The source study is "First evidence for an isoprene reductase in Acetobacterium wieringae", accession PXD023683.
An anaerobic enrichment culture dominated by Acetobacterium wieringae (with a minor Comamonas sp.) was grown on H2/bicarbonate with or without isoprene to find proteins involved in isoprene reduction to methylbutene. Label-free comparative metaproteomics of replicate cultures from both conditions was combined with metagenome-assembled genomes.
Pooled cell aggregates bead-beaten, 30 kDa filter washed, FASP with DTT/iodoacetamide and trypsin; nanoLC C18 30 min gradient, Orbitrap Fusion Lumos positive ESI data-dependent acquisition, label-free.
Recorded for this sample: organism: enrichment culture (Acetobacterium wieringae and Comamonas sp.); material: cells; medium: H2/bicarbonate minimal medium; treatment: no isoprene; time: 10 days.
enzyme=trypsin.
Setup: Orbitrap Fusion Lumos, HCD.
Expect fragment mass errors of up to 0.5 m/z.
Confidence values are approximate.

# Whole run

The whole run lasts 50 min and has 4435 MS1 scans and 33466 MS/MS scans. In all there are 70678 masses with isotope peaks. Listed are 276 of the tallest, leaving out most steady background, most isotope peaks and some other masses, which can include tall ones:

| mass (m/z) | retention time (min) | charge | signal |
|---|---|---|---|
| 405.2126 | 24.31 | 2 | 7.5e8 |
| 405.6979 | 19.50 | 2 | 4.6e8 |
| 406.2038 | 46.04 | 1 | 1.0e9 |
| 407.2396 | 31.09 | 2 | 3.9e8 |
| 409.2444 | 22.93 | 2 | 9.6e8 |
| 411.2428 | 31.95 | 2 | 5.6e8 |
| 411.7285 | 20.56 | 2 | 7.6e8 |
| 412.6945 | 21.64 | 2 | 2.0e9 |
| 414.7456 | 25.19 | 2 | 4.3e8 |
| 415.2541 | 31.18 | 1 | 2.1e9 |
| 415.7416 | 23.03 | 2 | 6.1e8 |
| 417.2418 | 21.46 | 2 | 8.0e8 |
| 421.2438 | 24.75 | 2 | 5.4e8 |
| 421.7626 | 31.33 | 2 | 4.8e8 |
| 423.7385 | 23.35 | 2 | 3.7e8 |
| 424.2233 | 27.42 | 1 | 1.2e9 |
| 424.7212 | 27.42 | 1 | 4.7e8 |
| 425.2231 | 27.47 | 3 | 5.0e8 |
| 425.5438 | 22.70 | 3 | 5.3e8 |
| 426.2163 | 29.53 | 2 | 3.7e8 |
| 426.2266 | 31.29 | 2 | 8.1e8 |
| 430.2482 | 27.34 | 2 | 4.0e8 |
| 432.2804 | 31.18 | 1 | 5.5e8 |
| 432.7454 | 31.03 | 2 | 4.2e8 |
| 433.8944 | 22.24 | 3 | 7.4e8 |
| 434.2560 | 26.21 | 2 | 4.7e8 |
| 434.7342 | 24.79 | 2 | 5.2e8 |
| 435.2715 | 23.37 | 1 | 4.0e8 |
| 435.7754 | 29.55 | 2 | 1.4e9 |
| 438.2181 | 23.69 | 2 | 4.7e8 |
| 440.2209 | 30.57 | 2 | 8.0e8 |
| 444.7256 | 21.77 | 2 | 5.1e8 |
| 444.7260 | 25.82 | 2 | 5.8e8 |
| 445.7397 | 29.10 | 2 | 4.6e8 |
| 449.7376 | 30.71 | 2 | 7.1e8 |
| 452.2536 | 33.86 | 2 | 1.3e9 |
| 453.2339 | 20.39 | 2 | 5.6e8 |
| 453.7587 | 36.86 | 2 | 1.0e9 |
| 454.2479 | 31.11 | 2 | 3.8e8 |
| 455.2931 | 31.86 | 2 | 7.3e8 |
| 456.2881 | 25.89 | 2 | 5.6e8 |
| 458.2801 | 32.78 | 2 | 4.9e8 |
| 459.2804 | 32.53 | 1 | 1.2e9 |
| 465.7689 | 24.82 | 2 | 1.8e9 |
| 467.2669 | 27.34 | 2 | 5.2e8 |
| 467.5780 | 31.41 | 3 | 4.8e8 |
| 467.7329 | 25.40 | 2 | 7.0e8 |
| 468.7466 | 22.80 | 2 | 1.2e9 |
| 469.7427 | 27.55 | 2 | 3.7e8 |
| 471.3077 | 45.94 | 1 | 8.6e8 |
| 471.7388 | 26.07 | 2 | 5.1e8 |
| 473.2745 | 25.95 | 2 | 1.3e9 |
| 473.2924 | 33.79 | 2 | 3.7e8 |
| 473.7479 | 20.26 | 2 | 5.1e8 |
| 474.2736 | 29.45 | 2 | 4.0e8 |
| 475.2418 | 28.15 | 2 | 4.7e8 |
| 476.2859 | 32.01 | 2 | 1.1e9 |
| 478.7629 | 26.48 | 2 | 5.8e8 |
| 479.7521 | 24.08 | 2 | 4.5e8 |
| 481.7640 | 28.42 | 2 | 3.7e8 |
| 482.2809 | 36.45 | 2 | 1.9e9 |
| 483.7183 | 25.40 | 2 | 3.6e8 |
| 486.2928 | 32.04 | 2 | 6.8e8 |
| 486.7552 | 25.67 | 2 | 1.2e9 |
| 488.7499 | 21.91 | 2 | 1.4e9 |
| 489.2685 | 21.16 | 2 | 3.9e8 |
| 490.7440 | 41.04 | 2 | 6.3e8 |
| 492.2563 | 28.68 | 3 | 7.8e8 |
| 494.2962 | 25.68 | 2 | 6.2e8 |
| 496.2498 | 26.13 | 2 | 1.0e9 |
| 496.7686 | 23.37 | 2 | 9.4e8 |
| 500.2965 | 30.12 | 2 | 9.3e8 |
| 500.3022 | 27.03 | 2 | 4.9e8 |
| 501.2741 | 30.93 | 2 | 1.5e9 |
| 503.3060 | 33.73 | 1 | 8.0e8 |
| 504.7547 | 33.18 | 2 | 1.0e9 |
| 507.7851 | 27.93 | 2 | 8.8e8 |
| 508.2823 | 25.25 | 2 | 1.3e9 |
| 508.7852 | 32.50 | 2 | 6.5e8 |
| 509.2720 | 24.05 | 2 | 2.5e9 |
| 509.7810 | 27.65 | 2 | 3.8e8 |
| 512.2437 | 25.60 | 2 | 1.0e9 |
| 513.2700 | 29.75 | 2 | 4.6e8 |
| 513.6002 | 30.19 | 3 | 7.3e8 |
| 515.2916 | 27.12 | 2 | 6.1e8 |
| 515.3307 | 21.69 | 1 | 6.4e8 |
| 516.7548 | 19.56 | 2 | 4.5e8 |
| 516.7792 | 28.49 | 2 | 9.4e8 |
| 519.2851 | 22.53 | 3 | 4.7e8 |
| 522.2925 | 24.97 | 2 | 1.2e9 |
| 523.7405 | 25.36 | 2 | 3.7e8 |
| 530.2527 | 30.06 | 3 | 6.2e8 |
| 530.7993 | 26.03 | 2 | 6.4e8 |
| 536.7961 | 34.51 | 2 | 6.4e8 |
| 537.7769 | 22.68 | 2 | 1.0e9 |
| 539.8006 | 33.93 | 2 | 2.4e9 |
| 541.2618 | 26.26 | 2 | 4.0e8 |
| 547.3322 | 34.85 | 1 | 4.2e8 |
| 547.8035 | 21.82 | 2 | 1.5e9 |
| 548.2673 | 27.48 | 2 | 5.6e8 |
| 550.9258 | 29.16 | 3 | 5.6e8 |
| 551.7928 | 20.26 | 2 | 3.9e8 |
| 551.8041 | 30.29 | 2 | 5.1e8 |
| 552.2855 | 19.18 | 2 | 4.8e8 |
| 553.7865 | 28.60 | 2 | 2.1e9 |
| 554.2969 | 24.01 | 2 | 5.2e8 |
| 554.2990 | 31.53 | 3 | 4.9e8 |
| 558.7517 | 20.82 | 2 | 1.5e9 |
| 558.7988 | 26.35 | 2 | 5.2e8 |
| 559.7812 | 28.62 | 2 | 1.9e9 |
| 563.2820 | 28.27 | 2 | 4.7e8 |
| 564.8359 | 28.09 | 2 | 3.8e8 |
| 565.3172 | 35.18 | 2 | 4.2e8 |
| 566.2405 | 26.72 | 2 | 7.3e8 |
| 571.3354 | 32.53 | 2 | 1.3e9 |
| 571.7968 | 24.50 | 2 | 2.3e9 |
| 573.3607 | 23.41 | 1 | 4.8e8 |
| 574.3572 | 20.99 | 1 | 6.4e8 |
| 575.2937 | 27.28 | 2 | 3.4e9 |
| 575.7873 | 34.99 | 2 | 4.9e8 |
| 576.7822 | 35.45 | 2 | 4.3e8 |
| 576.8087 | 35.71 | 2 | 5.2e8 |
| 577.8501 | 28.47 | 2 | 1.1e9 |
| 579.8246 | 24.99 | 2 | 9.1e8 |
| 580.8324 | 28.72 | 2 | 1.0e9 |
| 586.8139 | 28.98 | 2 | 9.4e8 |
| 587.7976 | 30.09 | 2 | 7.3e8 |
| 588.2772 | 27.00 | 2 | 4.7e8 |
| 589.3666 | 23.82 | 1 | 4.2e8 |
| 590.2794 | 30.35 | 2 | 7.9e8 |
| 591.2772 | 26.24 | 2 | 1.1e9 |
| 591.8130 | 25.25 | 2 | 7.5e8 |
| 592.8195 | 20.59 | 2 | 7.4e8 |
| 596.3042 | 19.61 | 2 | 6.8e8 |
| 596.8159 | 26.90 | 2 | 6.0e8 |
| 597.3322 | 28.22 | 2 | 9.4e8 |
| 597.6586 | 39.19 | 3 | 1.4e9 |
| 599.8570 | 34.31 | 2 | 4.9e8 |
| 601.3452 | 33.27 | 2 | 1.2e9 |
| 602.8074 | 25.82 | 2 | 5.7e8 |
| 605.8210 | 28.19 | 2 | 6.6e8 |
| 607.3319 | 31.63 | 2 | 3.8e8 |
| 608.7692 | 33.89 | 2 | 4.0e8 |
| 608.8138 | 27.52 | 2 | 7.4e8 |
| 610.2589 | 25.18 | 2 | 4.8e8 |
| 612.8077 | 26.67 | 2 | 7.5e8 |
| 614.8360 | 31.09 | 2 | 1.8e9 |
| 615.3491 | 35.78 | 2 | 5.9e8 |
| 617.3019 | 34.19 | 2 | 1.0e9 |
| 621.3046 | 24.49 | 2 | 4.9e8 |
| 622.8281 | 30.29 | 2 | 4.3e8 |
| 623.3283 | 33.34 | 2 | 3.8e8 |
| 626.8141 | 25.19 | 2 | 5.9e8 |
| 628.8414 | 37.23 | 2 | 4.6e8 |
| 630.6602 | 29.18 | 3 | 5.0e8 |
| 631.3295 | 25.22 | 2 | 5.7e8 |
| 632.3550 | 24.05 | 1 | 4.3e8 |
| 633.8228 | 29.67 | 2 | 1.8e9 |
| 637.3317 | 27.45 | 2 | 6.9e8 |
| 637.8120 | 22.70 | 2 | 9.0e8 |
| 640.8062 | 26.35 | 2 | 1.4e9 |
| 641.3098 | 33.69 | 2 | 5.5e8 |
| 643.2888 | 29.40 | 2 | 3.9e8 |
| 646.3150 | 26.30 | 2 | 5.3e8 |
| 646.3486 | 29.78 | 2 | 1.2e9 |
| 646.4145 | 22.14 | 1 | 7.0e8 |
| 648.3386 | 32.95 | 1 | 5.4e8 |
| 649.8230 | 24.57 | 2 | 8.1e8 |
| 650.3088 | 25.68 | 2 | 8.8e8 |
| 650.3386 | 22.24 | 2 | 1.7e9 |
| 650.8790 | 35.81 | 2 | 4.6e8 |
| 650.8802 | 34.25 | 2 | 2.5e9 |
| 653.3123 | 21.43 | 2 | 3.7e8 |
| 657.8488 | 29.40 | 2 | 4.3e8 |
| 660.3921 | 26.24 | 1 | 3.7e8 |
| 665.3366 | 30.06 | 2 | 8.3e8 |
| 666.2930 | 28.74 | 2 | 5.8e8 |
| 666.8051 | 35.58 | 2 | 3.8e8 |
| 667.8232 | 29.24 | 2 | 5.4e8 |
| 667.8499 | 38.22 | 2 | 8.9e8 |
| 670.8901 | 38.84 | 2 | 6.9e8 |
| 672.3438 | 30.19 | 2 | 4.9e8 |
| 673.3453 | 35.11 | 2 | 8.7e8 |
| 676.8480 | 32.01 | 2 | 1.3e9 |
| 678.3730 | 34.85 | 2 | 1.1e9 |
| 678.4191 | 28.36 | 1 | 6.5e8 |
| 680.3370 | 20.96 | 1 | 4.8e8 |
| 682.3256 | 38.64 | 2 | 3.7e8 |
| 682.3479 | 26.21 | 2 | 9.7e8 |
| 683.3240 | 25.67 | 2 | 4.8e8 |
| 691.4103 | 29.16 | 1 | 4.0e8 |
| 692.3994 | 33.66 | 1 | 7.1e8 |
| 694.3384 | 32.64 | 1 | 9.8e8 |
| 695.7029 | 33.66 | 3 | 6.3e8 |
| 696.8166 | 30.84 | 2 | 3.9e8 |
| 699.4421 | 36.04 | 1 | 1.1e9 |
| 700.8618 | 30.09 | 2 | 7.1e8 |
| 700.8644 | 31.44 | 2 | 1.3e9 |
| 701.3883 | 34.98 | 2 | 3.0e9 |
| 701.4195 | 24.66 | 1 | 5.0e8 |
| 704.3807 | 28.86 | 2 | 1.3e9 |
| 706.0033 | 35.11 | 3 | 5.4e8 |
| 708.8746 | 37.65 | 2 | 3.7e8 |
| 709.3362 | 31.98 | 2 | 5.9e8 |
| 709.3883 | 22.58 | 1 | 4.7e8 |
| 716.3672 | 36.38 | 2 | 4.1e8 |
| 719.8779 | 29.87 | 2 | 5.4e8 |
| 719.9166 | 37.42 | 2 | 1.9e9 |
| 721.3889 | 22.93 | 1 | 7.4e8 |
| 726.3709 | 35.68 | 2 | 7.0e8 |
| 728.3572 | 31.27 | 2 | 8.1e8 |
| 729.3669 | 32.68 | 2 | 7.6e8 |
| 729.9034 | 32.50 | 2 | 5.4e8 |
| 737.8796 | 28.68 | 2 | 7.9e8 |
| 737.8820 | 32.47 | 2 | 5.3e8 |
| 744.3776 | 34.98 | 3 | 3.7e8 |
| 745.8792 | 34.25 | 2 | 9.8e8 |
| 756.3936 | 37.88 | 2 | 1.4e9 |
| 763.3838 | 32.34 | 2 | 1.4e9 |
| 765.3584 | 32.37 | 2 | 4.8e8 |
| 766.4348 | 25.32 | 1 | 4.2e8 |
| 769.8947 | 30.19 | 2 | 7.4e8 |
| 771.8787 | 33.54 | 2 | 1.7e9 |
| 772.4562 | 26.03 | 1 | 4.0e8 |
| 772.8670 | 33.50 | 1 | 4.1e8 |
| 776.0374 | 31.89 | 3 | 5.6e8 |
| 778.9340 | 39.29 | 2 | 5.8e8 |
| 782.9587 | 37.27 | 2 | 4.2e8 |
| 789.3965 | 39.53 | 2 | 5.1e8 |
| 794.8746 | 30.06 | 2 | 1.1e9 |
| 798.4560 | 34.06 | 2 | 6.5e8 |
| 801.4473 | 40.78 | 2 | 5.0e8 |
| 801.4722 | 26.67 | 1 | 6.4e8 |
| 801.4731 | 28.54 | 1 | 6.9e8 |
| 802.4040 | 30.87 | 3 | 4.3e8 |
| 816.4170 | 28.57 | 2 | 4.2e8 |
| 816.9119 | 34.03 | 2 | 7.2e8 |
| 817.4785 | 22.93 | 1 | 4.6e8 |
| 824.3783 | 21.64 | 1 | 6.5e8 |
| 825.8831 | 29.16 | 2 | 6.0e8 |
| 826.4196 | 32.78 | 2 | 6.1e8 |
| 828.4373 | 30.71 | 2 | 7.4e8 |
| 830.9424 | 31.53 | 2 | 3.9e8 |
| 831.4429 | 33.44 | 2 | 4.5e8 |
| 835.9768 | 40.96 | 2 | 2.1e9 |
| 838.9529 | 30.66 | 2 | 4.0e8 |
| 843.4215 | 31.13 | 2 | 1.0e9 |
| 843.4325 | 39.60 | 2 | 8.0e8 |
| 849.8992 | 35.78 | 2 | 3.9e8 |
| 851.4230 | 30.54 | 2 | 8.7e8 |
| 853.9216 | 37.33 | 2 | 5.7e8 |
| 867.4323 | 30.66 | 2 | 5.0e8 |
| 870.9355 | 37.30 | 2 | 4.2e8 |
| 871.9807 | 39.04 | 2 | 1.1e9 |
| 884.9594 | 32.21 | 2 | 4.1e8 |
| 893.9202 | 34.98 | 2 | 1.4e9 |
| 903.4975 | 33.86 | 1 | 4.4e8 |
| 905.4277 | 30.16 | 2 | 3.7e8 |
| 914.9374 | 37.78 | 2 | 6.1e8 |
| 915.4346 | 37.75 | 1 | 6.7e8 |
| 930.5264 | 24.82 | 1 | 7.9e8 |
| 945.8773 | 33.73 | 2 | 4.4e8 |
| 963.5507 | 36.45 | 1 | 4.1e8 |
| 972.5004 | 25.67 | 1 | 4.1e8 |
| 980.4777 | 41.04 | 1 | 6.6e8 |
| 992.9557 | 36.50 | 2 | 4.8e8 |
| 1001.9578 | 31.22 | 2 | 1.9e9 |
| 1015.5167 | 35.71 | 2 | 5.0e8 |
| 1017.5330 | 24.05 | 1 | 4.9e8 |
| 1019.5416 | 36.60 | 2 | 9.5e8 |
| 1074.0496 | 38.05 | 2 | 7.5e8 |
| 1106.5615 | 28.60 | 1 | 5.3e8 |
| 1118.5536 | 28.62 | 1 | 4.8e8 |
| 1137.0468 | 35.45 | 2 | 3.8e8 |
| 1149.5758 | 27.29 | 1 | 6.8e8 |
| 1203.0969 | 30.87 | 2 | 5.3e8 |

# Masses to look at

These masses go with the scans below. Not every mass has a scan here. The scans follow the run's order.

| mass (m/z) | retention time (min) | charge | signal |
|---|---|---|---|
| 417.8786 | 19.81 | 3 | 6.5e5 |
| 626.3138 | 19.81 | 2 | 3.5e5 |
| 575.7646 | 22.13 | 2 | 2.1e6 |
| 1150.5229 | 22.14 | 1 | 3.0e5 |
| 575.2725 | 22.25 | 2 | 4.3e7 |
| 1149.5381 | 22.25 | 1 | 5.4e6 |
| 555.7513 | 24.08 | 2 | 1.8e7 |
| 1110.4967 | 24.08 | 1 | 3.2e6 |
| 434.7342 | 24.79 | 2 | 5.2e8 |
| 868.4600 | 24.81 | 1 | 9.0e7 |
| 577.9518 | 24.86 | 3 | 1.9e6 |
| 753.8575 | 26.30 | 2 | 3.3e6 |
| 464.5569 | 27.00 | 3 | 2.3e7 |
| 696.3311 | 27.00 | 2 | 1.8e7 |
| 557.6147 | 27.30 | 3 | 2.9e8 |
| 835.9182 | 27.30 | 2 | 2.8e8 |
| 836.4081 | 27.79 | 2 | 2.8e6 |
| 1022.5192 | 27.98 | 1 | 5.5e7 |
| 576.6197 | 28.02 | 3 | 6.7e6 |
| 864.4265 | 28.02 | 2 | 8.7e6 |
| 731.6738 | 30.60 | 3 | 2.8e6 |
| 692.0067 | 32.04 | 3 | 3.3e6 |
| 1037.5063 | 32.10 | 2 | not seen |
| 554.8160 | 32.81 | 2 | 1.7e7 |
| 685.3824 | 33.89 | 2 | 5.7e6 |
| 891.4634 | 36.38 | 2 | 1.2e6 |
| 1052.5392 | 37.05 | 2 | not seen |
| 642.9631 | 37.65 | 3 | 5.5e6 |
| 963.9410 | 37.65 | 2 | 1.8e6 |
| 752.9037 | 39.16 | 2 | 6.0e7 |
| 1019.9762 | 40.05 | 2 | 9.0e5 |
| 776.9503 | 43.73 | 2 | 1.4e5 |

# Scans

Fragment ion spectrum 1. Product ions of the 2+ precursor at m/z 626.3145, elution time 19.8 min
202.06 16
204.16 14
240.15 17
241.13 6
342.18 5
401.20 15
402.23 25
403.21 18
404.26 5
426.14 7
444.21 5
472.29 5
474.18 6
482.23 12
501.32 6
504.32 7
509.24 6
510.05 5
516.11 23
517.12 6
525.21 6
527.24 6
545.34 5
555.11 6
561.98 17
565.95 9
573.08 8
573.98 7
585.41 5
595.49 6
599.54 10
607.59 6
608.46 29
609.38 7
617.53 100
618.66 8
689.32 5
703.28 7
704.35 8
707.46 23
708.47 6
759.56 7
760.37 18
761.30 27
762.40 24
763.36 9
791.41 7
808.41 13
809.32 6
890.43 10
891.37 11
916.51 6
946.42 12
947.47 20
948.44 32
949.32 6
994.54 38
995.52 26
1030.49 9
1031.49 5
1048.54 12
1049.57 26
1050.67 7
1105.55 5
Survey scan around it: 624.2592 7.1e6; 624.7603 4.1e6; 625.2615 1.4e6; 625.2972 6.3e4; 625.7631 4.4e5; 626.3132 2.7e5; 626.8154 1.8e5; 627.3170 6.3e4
Ions assigned: 617.53 [p-H2O(2+)]; 994.54 [y9]; 995.52 [y9 isotope]; 707.46 [y6]; 240.15 [b2-H2O]; 561.98 [y10(2+)]; 204.16 [y2]; 808.41 [y7]; 482.23 [y4]; 1048.54 [b9]; 1030.49 [b9-H2O]; 426.14 [b4-H2O]; 791.41 [y7-NH3]; 809.32 [y7 isotope]; 708.47 [y6 isotope]; 916.51 [b8-NH3]; 527.24 [b5-H2O]; 545.34 [b5]; 444.21 [b4]; 689.32 [y6-H2O]
Putative peptide: EKGETPKYDGK (very high)

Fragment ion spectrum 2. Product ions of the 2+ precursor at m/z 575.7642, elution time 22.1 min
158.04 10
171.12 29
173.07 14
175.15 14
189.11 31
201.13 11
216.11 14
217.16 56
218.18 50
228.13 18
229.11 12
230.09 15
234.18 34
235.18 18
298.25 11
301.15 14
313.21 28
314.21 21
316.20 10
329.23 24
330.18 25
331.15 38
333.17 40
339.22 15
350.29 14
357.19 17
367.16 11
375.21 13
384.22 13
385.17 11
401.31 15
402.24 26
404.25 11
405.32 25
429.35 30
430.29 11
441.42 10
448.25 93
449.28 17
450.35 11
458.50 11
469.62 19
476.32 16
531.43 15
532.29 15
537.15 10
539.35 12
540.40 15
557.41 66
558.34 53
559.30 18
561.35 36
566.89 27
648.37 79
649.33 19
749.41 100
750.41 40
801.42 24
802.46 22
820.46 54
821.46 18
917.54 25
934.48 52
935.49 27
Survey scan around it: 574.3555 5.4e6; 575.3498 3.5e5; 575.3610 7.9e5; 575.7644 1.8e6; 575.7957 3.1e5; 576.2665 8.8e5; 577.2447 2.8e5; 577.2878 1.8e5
Ions assigned: 749.41 [y7]; 448.25 [y4]; 648.37 [y6]; 217.16 [b2]; 820.46 [y8]; 934.48 [y9]; 750.41 [y7 isotope]; 333.17 [y3]; 331.15 [b3]; 561.35 [y5]; 189.11 [a2]; 313.21 [b3-H2O]; 935.49 [y9 isotope]; 566.89 [p-H2O(2+)]; 402.24 [b4]; 649.33 [y6 isotope]; 821.46 [y8 isotope]; 449.28 [y4 isotope]; 375.21 [y7(2+)]; 384.22 [b4-H2O]; 201.13 [y2-NH3]; 316.20 [y3-NH3]
Putative peptide: TDNATSLN[Deamidated]DAK (very high)

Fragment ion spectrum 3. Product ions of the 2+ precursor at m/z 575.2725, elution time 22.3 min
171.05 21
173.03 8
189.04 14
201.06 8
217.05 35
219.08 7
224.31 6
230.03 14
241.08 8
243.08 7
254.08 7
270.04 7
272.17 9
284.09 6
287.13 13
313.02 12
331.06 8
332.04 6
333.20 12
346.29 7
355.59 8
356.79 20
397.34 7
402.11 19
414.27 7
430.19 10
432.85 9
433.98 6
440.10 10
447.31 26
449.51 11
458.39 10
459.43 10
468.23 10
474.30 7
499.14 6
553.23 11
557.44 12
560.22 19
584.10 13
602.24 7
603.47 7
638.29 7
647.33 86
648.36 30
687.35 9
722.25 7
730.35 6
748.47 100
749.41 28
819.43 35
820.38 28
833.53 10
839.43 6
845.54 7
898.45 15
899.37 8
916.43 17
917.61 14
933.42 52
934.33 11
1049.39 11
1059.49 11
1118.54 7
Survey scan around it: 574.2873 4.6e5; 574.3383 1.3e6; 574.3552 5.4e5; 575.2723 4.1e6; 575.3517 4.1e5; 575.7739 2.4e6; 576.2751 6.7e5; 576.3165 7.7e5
Relative to scan 2, the neutral mass is about 0.98 Da lighter. Shared peaks include scan 2's b2, b3, b4 and y3.
Ions assigned: 748.47 [y7]; 647.33 [y6]; 933.42 [y9]; 819.43 [y8]; 217.05 [b2]; 648.36 [y6 isotope]; 749.41 [y7 isotope]; 447.31 [y4]; 560.22 [y5]; 402.11 [b4]; 916.43 [y9-NH3]; 189.04 [a2]; 333.20 [y3]; 313.02 [b3-H2O]; 934.33 [y9 isotope]; 430.19 [y4-NH3]; 458.39 [y9-H2O(2+)]; 331.06 [b3]; 201.06 [y2-NH3]; 730.35 [y7-H2O]
Putative peptide: TDNATSLNDAK (very high)

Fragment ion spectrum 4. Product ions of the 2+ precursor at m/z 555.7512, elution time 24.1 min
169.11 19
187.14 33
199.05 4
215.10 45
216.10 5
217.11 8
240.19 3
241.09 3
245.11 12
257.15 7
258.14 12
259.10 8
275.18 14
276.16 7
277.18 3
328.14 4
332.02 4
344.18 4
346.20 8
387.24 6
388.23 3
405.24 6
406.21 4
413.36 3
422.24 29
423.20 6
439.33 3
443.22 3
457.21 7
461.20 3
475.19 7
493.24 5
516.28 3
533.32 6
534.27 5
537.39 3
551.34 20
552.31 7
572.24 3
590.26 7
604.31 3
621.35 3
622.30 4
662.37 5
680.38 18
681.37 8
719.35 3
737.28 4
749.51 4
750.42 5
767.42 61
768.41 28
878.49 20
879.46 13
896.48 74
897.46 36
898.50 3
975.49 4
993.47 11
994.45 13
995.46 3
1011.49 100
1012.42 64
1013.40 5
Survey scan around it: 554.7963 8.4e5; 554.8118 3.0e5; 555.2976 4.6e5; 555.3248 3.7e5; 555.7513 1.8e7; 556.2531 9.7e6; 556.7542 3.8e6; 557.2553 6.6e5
Ions assigned: 1011.49 [y8]; 896.48 [y7]; 1012.42 [y8 isotope]; 767.42 [y6]; 215.10 [b2]; 897.46 [y7 isotope]; 187.14 [a2]; 422.24 [y3]; 768.41 [y6 isotope]; 878.49 [y7-H2O]; 551.34 [y4]; 680.38 [y5]; 275.18 [y2]; 994.45 [y8-NH3]; 258.14 [y2-NH3]; 993.47 [y8-H2O]; 681.37 [y5 isotope]; 257.15 [y2-H2O]; 552.31 [y4 isotope]; 423.20 [y3 isotope]; 533.32 [y4-H2O]; 405.24 [y3-NH3]; 750.42 [y6-NH3]; 662.37 [y5-H2O]; 344.18 [b3]; 995.46 [y8-NH3 isotope]
Putative peptide: VDESEEFQK (very high)

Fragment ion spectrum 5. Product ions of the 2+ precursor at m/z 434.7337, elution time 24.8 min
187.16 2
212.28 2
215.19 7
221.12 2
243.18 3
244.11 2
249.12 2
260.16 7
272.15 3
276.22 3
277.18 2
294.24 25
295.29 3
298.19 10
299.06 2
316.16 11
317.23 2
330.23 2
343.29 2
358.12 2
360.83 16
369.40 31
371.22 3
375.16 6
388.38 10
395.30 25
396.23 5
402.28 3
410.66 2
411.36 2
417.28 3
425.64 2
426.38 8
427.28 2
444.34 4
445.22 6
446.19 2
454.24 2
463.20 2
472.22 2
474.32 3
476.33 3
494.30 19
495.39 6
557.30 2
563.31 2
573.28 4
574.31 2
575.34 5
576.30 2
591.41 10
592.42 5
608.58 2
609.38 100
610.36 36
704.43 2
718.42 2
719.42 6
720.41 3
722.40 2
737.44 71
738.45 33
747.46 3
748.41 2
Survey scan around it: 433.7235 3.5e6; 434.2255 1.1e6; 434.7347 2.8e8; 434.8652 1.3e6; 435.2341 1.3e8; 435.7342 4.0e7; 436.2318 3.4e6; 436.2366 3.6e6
Ions assigned: 609.38 [y5]; 737.44 [y6]; 610.36 [y5 isotope]; 738.45 [y6 isotope]; 369.40 [y6(2+)]; 395.30 [y3]; 294.24 [y2]; 494.30 [y4]; 591.41 [y5-H2O]; 260.16 [b2]; 719.42 [y6-H2O]; 495.39 [y4 isotope]; 375.16 [b3]; 575.34 [b5]; 396.23 [y3 isotope]; 243.18 [b2-NH3]; 474.32 [b4]; 476.33 [y4-H2O]; 276.22 [y2-H2O]; 557.30 [b5-H2O]; 722.40 [b6]; 576.30 [b5 isotope]
Putative peptide: MKDVTFK (very high)

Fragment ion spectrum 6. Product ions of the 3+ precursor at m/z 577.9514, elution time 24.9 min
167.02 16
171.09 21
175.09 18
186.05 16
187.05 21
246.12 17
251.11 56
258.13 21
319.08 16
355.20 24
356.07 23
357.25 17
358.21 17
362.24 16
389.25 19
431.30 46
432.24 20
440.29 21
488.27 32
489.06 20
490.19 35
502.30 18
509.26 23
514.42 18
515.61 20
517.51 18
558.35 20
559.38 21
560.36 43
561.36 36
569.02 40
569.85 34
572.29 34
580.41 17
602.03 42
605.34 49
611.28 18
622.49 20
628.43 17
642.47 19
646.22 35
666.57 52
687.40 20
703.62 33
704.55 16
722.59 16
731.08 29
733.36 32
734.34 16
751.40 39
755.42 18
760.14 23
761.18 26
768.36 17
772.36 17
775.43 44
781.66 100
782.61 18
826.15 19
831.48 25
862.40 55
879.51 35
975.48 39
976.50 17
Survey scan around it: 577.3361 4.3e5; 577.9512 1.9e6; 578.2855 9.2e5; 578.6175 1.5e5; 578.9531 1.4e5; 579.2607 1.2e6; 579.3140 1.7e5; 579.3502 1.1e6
Ions assigned: 781.66 [y14(2+)]; 862.40 [y7]; 666.57 [y12(2+)]; 605.34 [y5]; 602.03 [y11(2+)]; 975.48 [y8]; 490.19 [y4]; 572.29 [p-H2O(3+)]; 733.36 [y6]; 488.27 [y8(2+)]; 731.08 [y13(2+)]; 171.09 [b2]; 502.30 [a5]; 175.09 [y1]; 976.50 [y8 isotope]; 734.34 [y6 isotope]
Putative peptide: AVTEEGAVIEKN[Deamidated]GEER (very high)

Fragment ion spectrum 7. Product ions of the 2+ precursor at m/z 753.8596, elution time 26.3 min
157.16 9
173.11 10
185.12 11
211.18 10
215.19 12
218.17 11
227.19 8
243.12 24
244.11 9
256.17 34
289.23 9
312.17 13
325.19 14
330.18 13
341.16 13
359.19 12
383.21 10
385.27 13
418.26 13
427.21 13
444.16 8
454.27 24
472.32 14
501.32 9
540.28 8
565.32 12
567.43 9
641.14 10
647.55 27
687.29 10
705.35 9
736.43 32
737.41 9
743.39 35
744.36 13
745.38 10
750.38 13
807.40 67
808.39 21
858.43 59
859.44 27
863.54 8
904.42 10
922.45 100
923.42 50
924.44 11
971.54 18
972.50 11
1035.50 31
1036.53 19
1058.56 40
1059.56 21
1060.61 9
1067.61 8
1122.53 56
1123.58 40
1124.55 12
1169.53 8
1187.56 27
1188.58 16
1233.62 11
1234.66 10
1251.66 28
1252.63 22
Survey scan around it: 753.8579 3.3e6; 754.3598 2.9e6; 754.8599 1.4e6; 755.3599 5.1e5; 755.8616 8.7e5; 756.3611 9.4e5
Ions assigned: 922.45 [y9]; 807.40 [y8]; 1122.53 [y11]; 923.42 [y9 isotope]; 1123.58 [y11 isotope]; 256.17 [b3]; 1035.50 [y10]; 1251.66 [y12]; 454.27 [b5-H2O]; 1252.63 [y12 isotope]; 808.39 [y8 isotope]; 1036.53 [y10 isotope]; 472.32 [b5]; 385.27 [b4]; 418.26 [y4]; 750.38 [y7]; 565.32 [y5]; 218.17 [y2]; 904.42 [y9-H2O]; 289.23 [y3]; 567.43 [b6-H2O]; 444.16 [a5]
Putative peptide: AAIESIDGGQM[Oxidation]EAAK (very high)

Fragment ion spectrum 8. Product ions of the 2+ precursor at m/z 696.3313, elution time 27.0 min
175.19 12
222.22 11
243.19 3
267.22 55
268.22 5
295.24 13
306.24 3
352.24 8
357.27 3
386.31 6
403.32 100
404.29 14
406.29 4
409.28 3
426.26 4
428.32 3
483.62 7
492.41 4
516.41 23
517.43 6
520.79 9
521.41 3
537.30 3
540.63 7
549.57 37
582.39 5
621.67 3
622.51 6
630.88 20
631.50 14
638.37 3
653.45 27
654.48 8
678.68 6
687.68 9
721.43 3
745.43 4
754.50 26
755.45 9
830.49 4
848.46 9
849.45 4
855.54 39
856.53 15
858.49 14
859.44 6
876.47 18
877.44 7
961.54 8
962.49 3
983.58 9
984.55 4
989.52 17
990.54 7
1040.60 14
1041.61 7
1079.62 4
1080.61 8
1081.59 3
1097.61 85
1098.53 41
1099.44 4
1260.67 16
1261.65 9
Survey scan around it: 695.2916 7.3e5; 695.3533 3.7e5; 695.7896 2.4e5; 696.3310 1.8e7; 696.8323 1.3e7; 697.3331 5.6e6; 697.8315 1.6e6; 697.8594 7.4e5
Ions assigned: 403.32 [y3]; 1097.61 [y10]; 267.22 [a2]; 1098.53 [y10 isotope]; 855.54 [y7]; 549.57 [y10(2+)]; 653.45 [y5]; 754.50 [y6]; 516.41 [y4]; 630.88 [y11(2+)]; 876.47 [b8]; 989.52 [b9]; 1260.67 [y11]; 856.53 [y7 isotope]; 404.29 [y3 isotope]; 858.49 [b8-H2O]; 1040.60 [y9]; 295.24 [b2]; 175.19 [y1]; 1261.65 [y11 isotope]; 983.58 [y8]; 520.79 [y9(2+)]; 848.46 [a8]; 755.45 [y6 isotope]; 687.68 [p-H2O(2+)]; 961.54 [a9]; 1080.61 [y10-NH3]; 352.24 [b3]; 654.48 [y5 isotope]; 877.44 [b8 isotope]; 990.54 [b9 isotope]; 1041.61 [y9 isotope]; 386.31 [y3-NH3]; 517.43 [y4 isotope]; 492.41 [y8(2+)]; 984.55 [y8 isotope]; 1079.62 [y10-H2O]; 638.37 [b6]; 537.30 [b5]; 428.32 [y7(2+)]; 306.24 [y2]; 1081.59 [y10-NH3 isotope]; 721.43 [b7-H2O]; 409.28 [b4]
Putative peptide: MYGGQTTHIPMR (very high)

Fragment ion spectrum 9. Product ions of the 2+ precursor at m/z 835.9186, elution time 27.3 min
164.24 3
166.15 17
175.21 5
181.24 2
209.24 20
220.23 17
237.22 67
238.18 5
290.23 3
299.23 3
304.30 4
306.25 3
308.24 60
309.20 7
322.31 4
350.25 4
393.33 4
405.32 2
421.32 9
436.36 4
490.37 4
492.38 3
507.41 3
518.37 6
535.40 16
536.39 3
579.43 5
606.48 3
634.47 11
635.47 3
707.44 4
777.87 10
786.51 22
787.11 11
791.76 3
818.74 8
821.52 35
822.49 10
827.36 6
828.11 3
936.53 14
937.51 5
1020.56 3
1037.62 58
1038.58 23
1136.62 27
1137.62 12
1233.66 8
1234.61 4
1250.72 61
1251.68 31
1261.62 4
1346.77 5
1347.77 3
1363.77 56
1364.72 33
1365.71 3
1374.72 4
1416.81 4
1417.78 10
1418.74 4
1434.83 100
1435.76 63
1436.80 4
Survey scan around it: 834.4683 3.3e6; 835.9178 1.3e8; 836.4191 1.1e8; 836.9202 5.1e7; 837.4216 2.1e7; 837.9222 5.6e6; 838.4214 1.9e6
Ions assigned: 1434.83 [y13]; 237.22 [b2]; 1435.76 [y13 isotope]; 1250.72 [y11]; 308.24 [b3]; 1037.62 [y9]; 1363.77 [y12]; 821.52 [y7]; 1364.72 [y12 isotope]; 1251.68 [y11 isotope]; 1136.62 [y10]; 1038.58 [y9 isotope]; 786.51 [y14(2+)]; 209.24 [a2]; 220.23 [b2-NH3]; 535.40 [b5]; 936.53 [y8]; 1137.62 [y10 isotope]; 634.47 [b6]; 822.49 [y7 isotope]; 1417.78 [y13-NH3]; 421.32 [b4]; 1233.66 [y11-NH3]; 518.37 [b5-NH3]; 1346.77 [y12-NH3]; 579.43 [y5]; 175.21 [y1]; 937.51 [y8 isotope]; 393.33 [a4]; 1418.74 [y13-NH3 isotope]; 1234.61 [y11-NH3 isotope]; 1416.81 [y13-H2O]; 707.44 [y6]; 536.39 [b5 isotope]; 507.41 [a5]; 306.25 [y2]; 290.23 [b3-H2O]; 492.38 [y4]; 1020.56 [y9-NH3]; 606.48 [a6]; 635.47 [b6 isotope]; 405.32 [y3]
Putative peptide: VHALNVTDNQSSVMR (very high)

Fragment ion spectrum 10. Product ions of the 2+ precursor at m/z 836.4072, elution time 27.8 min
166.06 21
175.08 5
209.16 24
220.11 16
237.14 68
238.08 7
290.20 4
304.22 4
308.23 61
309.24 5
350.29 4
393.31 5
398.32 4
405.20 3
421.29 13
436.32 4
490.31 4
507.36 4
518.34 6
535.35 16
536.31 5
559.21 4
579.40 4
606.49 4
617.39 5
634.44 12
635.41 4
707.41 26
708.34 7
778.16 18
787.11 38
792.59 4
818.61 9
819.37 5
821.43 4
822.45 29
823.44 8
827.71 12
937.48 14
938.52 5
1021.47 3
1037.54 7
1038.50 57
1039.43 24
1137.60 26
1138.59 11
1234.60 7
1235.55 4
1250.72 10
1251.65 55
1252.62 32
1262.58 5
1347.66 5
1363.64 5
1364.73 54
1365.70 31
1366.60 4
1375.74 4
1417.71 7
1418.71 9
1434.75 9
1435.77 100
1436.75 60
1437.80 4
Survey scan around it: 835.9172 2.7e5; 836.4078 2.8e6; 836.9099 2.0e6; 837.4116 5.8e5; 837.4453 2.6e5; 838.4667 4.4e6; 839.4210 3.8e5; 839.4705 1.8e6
Against scan 9, the neutral mass is about 0.98 Da heavier. Recurring here: scan 9's b3, b4, b5, b6, y1, y3, y5 and y6.
Ions assigned: 1435.77 [y13]; 237.14 [b2]; 308.23 [b3]; 1436.75 [y13 isotope]; 1038.50 [y9]; 1251.65 [y11]; 1364.73 [y12]; 787.11 [y14(2+)]; 1252.62 [y11 isotope]; 1365.70 [y12 isotope]; 822.45 [y7]; 707.41 [y6]; 1137.60 [y10]; 1039.43 [y9 isotope]; 209.16 [a2]; 778.16 [y14-H2O(2+)]; 535.35 [b5]; 937.48 [y8]; 421.29 [b4]; 827.71 [p-H2O(2+)]; 634.44 [b6]; 1138.59 [y10 isotope]; 1250.72 [b12-NH3]; 1418.71 [y13-NH3]; 823.44 [y7 isotope]; 708.34 [y6 isotope]; 1234.60 [y11-NH3]; 1417.71 [y13-H2O]; 518.34 [b5-NH3]; 175.08 [y1]; 1347.66 [y12-NH3]; 393.31 [a4]; 938.52 [y8 isotope]; 536.31 [b5 isotope]; 617.39 [b6-NH3]; 579.40 [y5]; 606.49 [a6]; 507.36 [a5]; 290.20 [b3-H2O]; 635.41 [b6 isotope]; 1235.55 [y11-NH3 isotope]; 1021.47 [y9-NH3]; 405.20 [y3]
Putative peptide: VHALNVTDN[Deamidated]QSSVMR (moderate); else VHALNVTDNQ[Deamidated]SSVMR (very low)
Too few site-determining ions to place the modification firmly.

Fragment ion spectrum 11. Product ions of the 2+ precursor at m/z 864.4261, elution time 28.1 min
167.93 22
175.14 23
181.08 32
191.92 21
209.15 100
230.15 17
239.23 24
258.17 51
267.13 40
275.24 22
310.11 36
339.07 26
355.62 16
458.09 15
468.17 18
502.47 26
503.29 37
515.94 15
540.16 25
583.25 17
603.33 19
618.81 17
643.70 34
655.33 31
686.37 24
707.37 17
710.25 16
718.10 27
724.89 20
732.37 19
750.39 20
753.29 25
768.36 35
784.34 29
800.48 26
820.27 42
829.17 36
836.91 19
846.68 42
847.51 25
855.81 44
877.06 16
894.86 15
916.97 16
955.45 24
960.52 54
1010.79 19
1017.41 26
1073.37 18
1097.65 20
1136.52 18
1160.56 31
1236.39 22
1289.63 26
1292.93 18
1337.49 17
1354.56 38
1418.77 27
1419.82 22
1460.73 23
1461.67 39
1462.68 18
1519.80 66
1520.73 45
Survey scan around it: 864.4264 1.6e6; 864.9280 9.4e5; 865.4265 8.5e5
Ions assigned: 209.15 [b2]; 1519.80 [y14]; 960.52 [y9]; 1520.73 [y14 isotope]; 855.81 [p-H2O(2+)]; 1354.56 [b13]; 503.29 [y4]; 829.17 [y15(2+)]; 310.11 [b3]; 768.36 [b7]; 181.08 [a2]; 1160.56 [y11]; 655.33 [b6]; 1418.77 [y13]; 1289.63 [y12]; 540.16 [a5]; 275.24 [y2]; 1419.82 [y13 isotope]; 750.39 [b7-H2O]; 1097.65 [b10]; 1136.52 [b11-H2O]; 1073.37 [y10]
Putative peptide: AHTEESILESGAEVQK (very high)

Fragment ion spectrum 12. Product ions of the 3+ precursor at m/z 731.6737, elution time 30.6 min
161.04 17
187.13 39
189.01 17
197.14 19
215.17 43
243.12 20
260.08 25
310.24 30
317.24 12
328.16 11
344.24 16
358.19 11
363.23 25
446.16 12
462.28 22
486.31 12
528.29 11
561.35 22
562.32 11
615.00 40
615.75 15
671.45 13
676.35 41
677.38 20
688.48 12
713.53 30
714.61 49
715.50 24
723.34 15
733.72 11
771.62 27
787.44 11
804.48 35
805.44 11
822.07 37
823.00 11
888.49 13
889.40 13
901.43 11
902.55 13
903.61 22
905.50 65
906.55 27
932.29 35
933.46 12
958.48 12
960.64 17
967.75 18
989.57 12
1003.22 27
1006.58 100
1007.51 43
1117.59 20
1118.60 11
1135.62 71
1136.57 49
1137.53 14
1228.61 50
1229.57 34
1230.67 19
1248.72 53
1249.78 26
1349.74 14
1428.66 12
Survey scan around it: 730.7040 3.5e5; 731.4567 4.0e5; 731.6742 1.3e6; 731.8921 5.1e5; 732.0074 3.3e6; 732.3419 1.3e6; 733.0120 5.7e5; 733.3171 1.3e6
Ions assigned: 1228.61 [y10]; 714.61 [y12(2+)]; 615.00 [y10(2+)]; 822.07 [y14(2+)]; 932.29 [y16(2+)]; 1229.57 [y10 isotope]; 1003.22 [y18(2+)]; 771.62 [y13(2+)]; 260.08 [b3]; 903.61 [y15(2+)]; 967.75 [y17(2+)]; 161.04 [a2]; 189.01 [b2]; 671.45 [y11(2+)]; 958.48 [y17-H2O(2+)]; 1428.66 [y12]; 901.43 [y7]
Putative peptide: GMAAGYTLSLPDDDRQHMSK (very high)

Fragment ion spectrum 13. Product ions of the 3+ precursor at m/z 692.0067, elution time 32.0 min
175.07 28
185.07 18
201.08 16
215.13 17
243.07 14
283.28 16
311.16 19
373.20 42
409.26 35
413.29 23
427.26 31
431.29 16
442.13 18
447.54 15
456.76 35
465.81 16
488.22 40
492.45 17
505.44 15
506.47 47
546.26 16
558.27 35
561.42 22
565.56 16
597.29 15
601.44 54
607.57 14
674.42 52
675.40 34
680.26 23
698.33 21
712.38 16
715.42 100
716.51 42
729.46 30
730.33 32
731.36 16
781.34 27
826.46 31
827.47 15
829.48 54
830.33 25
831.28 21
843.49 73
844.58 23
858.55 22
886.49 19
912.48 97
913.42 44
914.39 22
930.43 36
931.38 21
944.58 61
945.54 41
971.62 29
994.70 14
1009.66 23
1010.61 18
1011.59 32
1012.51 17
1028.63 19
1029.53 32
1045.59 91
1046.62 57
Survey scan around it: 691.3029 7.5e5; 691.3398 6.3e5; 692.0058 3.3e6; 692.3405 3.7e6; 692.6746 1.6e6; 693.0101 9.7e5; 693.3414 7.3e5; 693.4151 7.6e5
Ions assigned: 715.42 [y6]; 1045.59 [y9]; 843.49 [y7]; 944.58 [y8]; 1046.62 [y9 isotope]; 601.44 [y5]; 829.48 [b8]; 506.47 [b10-H2O(2+)]; 373.20 [y3]; 716.51 [y6 isotope]; 945.54 [y8 isotope]; 488.22 [y4]; 930.43 [b9]; 558.27 [b5]; 409.26 [b4-H2O]; 730.33 [b7]; 1029.53 [b10]; 427.26 [b4]; 175.07 [y1]; 830.33 [b8 isotope]; 680.26 [b13(2+)]; 844.58 [y7 isotope]; 931.38 [b9 isotope]; 1028.63 [y9-NH3]; 215.13 [b2-H2O]; 731.36 [b7 isotope]; 465.81 [b9(2+)]; 712.38 [b7-H2O]; 597.29 [b6-H2O]; 607.57 [b12-H2O(2+)]
Putative peptide: MTGHMGDVTVTTQNLDVVR (very high)

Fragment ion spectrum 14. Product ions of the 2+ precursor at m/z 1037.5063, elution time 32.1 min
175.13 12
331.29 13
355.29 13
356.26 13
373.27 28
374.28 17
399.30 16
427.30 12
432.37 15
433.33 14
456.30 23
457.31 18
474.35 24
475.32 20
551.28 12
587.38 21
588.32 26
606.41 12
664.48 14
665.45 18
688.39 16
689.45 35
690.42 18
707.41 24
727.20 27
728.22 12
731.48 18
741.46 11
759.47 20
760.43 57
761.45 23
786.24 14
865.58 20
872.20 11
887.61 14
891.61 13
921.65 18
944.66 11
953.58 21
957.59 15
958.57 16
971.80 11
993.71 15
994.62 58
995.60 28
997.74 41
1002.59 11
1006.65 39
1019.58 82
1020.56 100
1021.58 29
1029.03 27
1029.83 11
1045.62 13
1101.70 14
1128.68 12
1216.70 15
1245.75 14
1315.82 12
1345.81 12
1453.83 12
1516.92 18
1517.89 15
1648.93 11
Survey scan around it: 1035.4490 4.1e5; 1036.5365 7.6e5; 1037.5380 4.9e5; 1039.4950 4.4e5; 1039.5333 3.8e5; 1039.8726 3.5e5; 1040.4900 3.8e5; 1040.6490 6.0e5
Same neutral mass as scan 13, at another charge and at about the same time. Recurring here: scan 13's b4, y1, y3, y8 and y9.
Ions assigned: 373.27 [y3]; 587.38 [a6]; 1516.92 [y14]; 921.65 [y17(2+)]; 399.30 [a4]; 1517.89 [y14 isotope]; 1245.75 [y11]; 1045.62 [y9]; 355.29 [y3-H2O]; 427.30 [b4]; 175.13 [y1]; 944.66 [y8]
Putative peptide: MTGHMGDVTVTTQNLDVVR (high)

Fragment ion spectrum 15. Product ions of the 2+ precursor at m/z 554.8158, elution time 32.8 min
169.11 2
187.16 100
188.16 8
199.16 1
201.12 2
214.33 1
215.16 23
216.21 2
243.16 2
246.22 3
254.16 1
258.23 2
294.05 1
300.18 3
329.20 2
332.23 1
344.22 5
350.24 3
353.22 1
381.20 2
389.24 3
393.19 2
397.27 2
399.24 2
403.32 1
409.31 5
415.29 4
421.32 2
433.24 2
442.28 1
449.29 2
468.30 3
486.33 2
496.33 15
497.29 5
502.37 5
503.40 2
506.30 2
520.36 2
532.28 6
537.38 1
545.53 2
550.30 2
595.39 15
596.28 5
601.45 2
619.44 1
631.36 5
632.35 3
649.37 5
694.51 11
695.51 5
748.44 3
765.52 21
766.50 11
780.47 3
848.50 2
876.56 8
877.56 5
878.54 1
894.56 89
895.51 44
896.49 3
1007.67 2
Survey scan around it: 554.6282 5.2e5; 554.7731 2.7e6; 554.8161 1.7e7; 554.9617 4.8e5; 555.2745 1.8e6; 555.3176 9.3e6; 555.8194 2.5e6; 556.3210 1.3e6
Ions assigned: 187.16 [a2]; 894.56 [y8]; 895.51 [y8 isotope]; 215.16 [b2]; 765.52 [y7]; 595.39 [y5]; 496.33 [y4]; 694.51 [y6]; 766.50 [y7 isotope]; 876.56 [y8-H2O]; 409.31 [y3]; 344.22 [b3]; 695.51 [y6 isotope]; 596.28 [y5 isotope]; 497.29 [y4 isotope]; 415.29 [b4]; 748.44 [y7-NH3]; 246.22 [y2]; 486.33 [a5]
Putative peptide: TIEAVVSYVK (very high)

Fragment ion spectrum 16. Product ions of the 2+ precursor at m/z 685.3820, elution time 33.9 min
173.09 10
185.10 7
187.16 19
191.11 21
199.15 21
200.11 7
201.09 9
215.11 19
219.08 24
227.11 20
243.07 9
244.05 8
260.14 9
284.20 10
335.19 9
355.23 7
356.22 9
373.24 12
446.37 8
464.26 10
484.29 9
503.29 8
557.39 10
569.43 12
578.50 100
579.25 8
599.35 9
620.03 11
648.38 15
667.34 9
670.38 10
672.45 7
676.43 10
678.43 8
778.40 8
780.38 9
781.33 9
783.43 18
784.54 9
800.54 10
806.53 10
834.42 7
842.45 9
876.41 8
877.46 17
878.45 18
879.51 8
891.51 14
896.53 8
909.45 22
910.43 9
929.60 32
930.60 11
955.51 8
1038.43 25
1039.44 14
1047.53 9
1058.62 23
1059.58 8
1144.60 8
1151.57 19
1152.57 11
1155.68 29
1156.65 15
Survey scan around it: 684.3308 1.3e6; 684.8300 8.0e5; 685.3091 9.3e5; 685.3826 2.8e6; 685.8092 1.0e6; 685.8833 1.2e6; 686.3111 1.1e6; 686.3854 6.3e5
Ions assigned: 578.50 [y10(2+)]; 929.60 [y8]; 1155.68 [y10]; 1058.62 [y9]; 187.16 [a2]; 215.11 [b2]; 1156.65 [y10 isotope]; 373.24 [y3]; 930.60 [y8 isotope]; 676.43 [p-H2O(2+)]; 557.39 [y5]; 670.38 [a6]; 800.54 [y7]; 284.20 [a3]; 260.14 [y2]; 1059.58 [y9 isotope]; 355.23 [y3-H2O]; 672.45 [y6]
Putative peptide: LTPEEQDALLLK (very high)

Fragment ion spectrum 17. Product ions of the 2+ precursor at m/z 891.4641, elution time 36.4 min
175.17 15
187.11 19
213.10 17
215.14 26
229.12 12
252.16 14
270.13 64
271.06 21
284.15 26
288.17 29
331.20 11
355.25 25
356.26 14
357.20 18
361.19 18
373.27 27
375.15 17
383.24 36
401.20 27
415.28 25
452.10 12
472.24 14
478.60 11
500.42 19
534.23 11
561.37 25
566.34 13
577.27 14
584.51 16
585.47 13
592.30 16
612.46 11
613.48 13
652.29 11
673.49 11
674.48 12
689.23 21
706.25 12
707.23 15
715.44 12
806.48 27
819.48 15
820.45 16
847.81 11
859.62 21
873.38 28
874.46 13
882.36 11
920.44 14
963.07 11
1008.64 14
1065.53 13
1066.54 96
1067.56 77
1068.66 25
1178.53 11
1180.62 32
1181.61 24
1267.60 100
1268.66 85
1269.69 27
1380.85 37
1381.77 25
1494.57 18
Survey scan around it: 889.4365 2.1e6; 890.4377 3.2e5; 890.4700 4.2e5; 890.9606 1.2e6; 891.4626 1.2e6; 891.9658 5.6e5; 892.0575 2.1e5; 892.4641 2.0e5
Ions assigned: 1267.60 [y11]; 1066.54 [y9]; 1268.66 [y11 isotope]; 1067.56 [y9 isotope]; 270.13 [b3-H2O]; 1380.85 [y12]; 383.24 [b4-H2O]; 1180.62 [y10]; 288.17 [b3]; 806.48 [y7]; 373.27 [a4]; 401.20 [b4]; 1381.77 [y12 isotope]; 561.37 [y5]; 1181.61 [y10 isotope]; 187.11 [b2]; 361.19 [y3]; 674.48 [y6-H2O]; 715.44 [b7]
Putative peptide: VSTLISNPYNMAELTK picked at isotope +1 (very high)

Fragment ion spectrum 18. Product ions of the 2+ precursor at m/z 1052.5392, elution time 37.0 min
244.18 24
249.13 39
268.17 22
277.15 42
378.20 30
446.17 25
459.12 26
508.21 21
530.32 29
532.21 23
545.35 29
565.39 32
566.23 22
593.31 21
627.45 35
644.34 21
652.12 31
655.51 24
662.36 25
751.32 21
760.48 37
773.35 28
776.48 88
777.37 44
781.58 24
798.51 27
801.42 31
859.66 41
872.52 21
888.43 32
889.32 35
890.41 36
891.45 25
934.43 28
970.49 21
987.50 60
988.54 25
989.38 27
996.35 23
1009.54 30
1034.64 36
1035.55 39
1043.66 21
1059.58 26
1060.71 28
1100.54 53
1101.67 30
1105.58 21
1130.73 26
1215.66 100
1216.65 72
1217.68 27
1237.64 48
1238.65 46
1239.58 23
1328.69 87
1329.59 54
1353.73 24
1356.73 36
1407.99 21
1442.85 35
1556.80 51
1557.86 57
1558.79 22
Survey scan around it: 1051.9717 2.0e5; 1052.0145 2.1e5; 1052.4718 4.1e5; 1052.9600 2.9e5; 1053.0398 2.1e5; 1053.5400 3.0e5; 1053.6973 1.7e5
Ions assigned: 1215.66 [y11]; 776.48 [b7]; 1328.69 [y12]; 1216.65 [y11 isotope]; 987.50 [y9]; 1557.86 [y14 isotope]; 1329.59 [y12 isotope]; 1100.54 [y10]; 1556.80 [y14]; 777.37 [b7 isotope]; 277.15 [b2]; 859.66 [y8]; 249.13 [a2]; 760.48 [y7]; 889.32 [b8]; 1442.85 [y13]; 378.20 [b3]; 1101.67 [y10 isotope]; 530.32 [b5-H2O]; 988.54 [y9 isotope]; 662.36 [b6]; 1043.66 [p-H2O(2+)]; 872.52 [b8-NH3]; 644.34 [b6-H2O]
Putative peptide: FETAVNNIDIQVENLASAR (very high)

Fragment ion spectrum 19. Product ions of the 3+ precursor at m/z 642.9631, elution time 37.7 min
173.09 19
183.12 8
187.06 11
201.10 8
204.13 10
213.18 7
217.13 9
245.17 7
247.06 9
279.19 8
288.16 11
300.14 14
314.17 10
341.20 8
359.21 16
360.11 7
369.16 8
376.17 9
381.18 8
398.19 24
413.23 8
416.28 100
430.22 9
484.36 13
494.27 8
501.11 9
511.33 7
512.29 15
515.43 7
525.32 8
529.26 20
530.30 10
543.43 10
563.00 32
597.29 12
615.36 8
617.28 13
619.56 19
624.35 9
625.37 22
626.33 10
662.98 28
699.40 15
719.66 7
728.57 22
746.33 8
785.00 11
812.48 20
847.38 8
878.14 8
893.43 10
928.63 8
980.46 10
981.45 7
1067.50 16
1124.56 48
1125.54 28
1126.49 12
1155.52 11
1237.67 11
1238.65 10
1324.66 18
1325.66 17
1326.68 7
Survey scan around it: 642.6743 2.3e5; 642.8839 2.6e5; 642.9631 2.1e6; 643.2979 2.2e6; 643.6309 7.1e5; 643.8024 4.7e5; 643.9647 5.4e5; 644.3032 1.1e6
Ions assigned: 1124.56 [y10]; 563.00 [y10(2+)]; 662.98 [y12(2+)]; 1125.54 [y10 isotope]; 728.57 [y13(2+)]; 173.09 [b2]; 619.56 [y11(2+) or y17(3+)]; 1324.66 [y12]; 1325.66 [y12 isotope]; 1067.50 [y9]; 359.21 [b4]; 617.28 [y5]; 1237.67 [y11]; 785.00 [y14(2+)]; 1238.65 [y11 isotope]; 893.43 [y7]; 980.46 [y8]; 928.63 [y17(2+)]; 878.14 [y16(2+)]; 341.20 [b4-H2O]; 413.23 [y11(3+)]; 746.33 [y6]; 525.32 [y9-H2O(2+)]; 981.45 [y8 isotope]
Putative peptide: ATGEIMSIGSSFEHAMMK (very high)

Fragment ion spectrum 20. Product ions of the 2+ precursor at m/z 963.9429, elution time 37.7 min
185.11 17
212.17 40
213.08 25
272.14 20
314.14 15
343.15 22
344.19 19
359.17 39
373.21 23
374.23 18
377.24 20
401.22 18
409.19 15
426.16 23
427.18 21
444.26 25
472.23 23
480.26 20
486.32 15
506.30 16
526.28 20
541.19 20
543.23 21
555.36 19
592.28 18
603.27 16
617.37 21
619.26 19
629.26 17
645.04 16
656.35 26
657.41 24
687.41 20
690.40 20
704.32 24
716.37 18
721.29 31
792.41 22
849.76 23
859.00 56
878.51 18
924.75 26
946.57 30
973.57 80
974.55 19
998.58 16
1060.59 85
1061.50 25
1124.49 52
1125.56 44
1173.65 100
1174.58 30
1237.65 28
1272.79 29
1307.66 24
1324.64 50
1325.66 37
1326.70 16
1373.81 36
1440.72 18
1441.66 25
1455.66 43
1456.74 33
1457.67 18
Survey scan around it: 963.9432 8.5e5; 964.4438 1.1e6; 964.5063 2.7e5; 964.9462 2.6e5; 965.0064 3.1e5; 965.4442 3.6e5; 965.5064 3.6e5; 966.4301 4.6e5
The same neutral mass as scan 19, in a different charge state and at about the same time. The peaks in common include scan 19's b4, y5, y10, y11 and y12.
Ions assigned: 1124.49 [y10]; 1324.64 [y12]; 1125.56 [y10 isotope]; 1455.66 [y13]; 212.17 [b3-H2O]; 359.17 [b4]; 1325.66 [y12 isotope]; 1456.74 [y13 isotope]; 1237.65 [y11]; 444.26 [a5]; 472.23 [b5]; 617.37 [y5]; 480.26 [y4]; 690.40 [b7]; 619.26 [y11(2+)]; 603.27 [b6]; 409.19 [y3]
Putative peptide: ATGEIMSIGSSFEHAMMK (very high)

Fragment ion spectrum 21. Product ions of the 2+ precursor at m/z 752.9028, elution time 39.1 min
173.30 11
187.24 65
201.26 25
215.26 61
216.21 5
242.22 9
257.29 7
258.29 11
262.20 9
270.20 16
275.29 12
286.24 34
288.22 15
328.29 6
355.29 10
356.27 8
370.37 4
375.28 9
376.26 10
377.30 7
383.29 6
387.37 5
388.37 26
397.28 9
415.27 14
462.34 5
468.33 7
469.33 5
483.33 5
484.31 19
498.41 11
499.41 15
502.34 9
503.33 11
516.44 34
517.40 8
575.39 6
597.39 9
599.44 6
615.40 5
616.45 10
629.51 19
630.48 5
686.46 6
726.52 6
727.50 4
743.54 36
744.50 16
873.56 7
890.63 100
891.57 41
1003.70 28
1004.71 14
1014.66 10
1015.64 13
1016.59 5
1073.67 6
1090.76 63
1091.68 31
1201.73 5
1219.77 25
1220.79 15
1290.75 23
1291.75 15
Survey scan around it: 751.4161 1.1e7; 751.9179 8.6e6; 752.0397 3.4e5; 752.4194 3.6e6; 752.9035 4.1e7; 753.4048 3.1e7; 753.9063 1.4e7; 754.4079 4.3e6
Ions assigned: 890.63 [y7]; 187.24 [a2]; 1090.76 [y9]; 215.26 [b2]; 891.57 [y7 isotope]; 743.54 [y6]; 286.24 [b3]; 516.44 [y4]; 1091.68 [y9 isotope]; 1003.70 [y8]; 388.37 [y3]; 1219.77 [y10]; 1290.75 [y11]; 484.31 [b5-H2O]; 629.51 [y5]; 499.41 [y4-NH3]; 1220.79 [y10 isotope]; 1291.75 [y11 isotope]; 415.27 [b4]; 1004.71 [y8 isotope]; 275.29 [y2]; 258.29 [a3 or y2-NH3]; 498.41 [y4-H2O]; 502.34 [b5]; 397.28 [b4-H2O]; 597.39 [b6-H2O]; 517.40 [y4 isotope]; 257.29 [y2-H2O]; 873.56 [y7-NH3]; 1073.67 [y9-NH3]; 686.46 [y12-H2O(2+)]; 726.52 [y6-NH3]; 387.37 [a4]; 630.48 [y5 isotope]; 1201.73 [y10-H2O]; 615.40 [b6]; 370.37 [y3-H2O]
Putative peptide: DVAESIFNIQLQK (very high)

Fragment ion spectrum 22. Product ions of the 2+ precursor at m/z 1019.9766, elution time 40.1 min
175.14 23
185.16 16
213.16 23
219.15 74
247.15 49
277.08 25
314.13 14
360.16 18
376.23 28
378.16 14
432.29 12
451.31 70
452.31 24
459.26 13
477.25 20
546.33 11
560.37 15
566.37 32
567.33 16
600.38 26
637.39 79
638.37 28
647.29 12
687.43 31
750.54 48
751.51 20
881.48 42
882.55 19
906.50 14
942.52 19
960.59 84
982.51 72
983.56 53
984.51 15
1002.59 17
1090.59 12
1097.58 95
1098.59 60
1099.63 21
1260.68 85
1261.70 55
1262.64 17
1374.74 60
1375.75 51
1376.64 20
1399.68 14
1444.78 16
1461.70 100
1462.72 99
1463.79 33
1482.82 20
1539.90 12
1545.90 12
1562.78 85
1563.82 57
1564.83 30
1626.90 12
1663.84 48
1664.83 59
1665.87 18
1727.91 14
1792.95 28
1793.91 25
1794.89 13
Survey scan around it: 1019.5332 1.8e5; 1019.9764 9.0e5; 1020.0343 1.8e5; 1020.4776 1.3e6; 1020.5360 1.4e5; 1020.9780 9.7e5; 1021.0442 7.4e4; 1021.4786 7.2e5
Ions assigned: 1461.70 [y12]; 1462.72 [y12 isotope]; 1097.58 [y9]; 1562.78 [y13]; 1260.68 [y10]; 637.39 [y5]; 219.15 [a2]; 982.51 [y8]; 451.31 [y3]; 1374.74 [y11]; 1098.59 [y9 isotope]; 1664.83 [y14 isotope]; 1563.82 [y13 isotope]; 1261.70 [y10 isotope]; 983.56 [y8 isotope]; 1375.75 [y11 isotope]; 247.15 [b2]; 750.54 [y6]; 1663.84 [y14]; 881.48 [y7]; 566.37 [y4]; 638.37 [y5 isotope]; 376.23 [b3]; 1792.95 [y15]; 1793.91 [y15 isotope]; 452.31 [y3 isotope]; 175.14 [y1]; 751.51 [y6 isotope]; 477.25 [b4]; 942.52 [b8]; 882.55 [y7 isotope]; 567.33 [y4 isotope]; 1444.78 [y12-NH3]; 560.37 [b5-H2O]; 459.26 [b4-H2O]; 647.29 [b6-H2O]
Putative peptide: VFETTSNYDTMIADYLR (very high)

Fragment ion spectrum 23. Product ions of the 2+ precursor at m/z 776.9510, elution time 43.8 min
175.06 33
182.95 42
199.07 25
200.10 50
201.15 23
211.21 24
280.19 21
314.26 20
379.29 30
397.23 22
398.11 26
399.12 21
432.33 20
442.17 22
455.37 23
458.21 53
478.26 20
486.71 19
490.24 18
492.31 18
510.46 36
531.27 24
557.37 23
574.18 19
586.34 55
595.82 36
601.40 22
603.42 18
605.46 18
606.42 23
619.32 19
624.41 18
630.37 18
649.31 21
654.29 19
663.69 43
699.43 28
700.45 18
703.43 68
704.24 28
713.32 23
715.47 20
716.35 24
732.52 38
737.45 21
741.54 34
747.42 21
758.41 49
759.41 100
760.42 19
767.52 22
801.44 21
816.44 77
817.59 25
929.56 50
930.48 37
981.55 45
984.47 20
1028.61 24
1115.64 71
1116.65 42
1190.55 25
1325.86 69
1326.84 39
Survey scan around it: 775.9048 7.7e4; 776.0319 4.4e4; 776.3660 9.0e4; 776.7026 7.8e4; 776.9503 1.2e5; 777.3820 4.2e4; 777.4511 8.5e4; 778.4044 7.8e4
Ions assigned: 816.44 [y8]; 1115.64 [y11]; 1325.86 [y13]; 703.43 [y7]; 929.56 [y9]; 200.10 [a2]; 663.69 [y13(2+)]; 1116.65 [y11 isotope]; 1326.84 [y13 isotope]; 930.48 [y9 isotope]; 704.24 [y7 isotope]; 817.59 [y8 isotope]; 1028.61 [y10]; 211.21 [b2-NH3]; 531.27 [y5]; 606.42 [b6-H2O]; 737.45 [b7]; 432.33 [y4]; 624.41 [b6]
Putative peptide: NLPLSVIIGDVDGLK (very high)

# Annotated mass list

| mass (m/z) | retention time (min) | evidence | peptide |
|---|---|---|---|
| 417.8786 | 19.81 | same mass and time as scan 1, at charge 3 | EKGETPKYDGK |
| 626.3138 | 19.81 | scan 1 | EKGETPKYDGK |
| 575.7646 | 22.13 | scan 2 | TDNATSLN[Deamidated]DAK |
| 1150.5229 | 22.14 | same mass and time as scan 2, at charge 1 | TDNATSLN[Deamidated]DAK |
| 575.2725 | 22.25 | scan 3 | TDNATSLNDAK |
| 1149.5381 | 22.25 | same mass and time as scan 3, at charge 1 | TDNATSLNDAK |
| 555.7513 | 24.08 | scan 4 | VDESEEFQK |
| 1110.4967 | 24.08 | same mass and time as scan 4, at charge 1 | VDESEEFQK |
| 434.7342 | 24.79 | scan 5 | MKDVTFK |
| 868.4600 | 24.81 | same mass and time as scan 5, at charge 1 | MKDVTFK |
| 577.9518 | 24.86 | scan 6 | AVTEEGAVIEKN[Deamidated]GEER |
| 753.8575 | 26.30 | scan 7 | AAIESIDGGQM[Oxidation]EAAK |
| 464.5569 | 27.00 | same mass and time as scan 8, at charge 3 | MYGGQTTHIPMR |
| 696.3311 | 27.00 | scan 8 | MYGGQTTHIPMR |
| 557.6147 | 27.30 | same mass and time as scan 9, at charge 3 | VHALNVTDNQSSVMR |
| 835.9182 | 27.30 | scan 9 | VHALNVTDNQSSVMR |
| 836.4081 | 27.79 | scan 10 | VHALNVTDN[Deamidated]QSSVMR (site uncertain) |
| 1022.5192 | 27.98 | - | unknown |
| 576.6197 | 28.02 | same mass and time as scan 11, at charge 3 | AHTEESILESGAEVQK |
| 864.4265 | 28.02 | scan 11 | AHTEESILESGAEVQK |
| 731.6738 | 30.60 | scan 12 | GMAAGYTLSLPDDDRQHMSK |
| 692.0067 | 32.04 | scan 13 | MTGHMGDVTVTTQNLDVVR |
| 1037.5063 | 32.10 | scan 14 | MTGHMGDVTVTTQNLDVVR |
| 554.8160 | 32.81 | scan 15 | TIEAVVSYVK |
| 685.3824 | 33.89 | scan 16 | LTPEEQDALLLK |
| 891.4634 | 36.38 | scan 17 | VSTLISNPYNMAELTK picked at isotope +1 |
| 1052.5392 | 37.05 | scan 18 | FETAVNNIDIQVENLASAR |
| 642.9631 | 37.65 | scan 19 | ATGEIMSIGSSFEHAMMK |
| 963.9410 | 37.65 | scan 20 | ATGEIMSIGSSFEHAMMK |
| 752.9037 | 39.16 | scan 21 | DVAESIFNIQLQK |
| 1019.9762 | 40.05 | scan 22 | VFETTSNYDTMIADYLR |
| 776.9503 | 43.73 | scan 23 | NLPLSVIIGDVDGLK |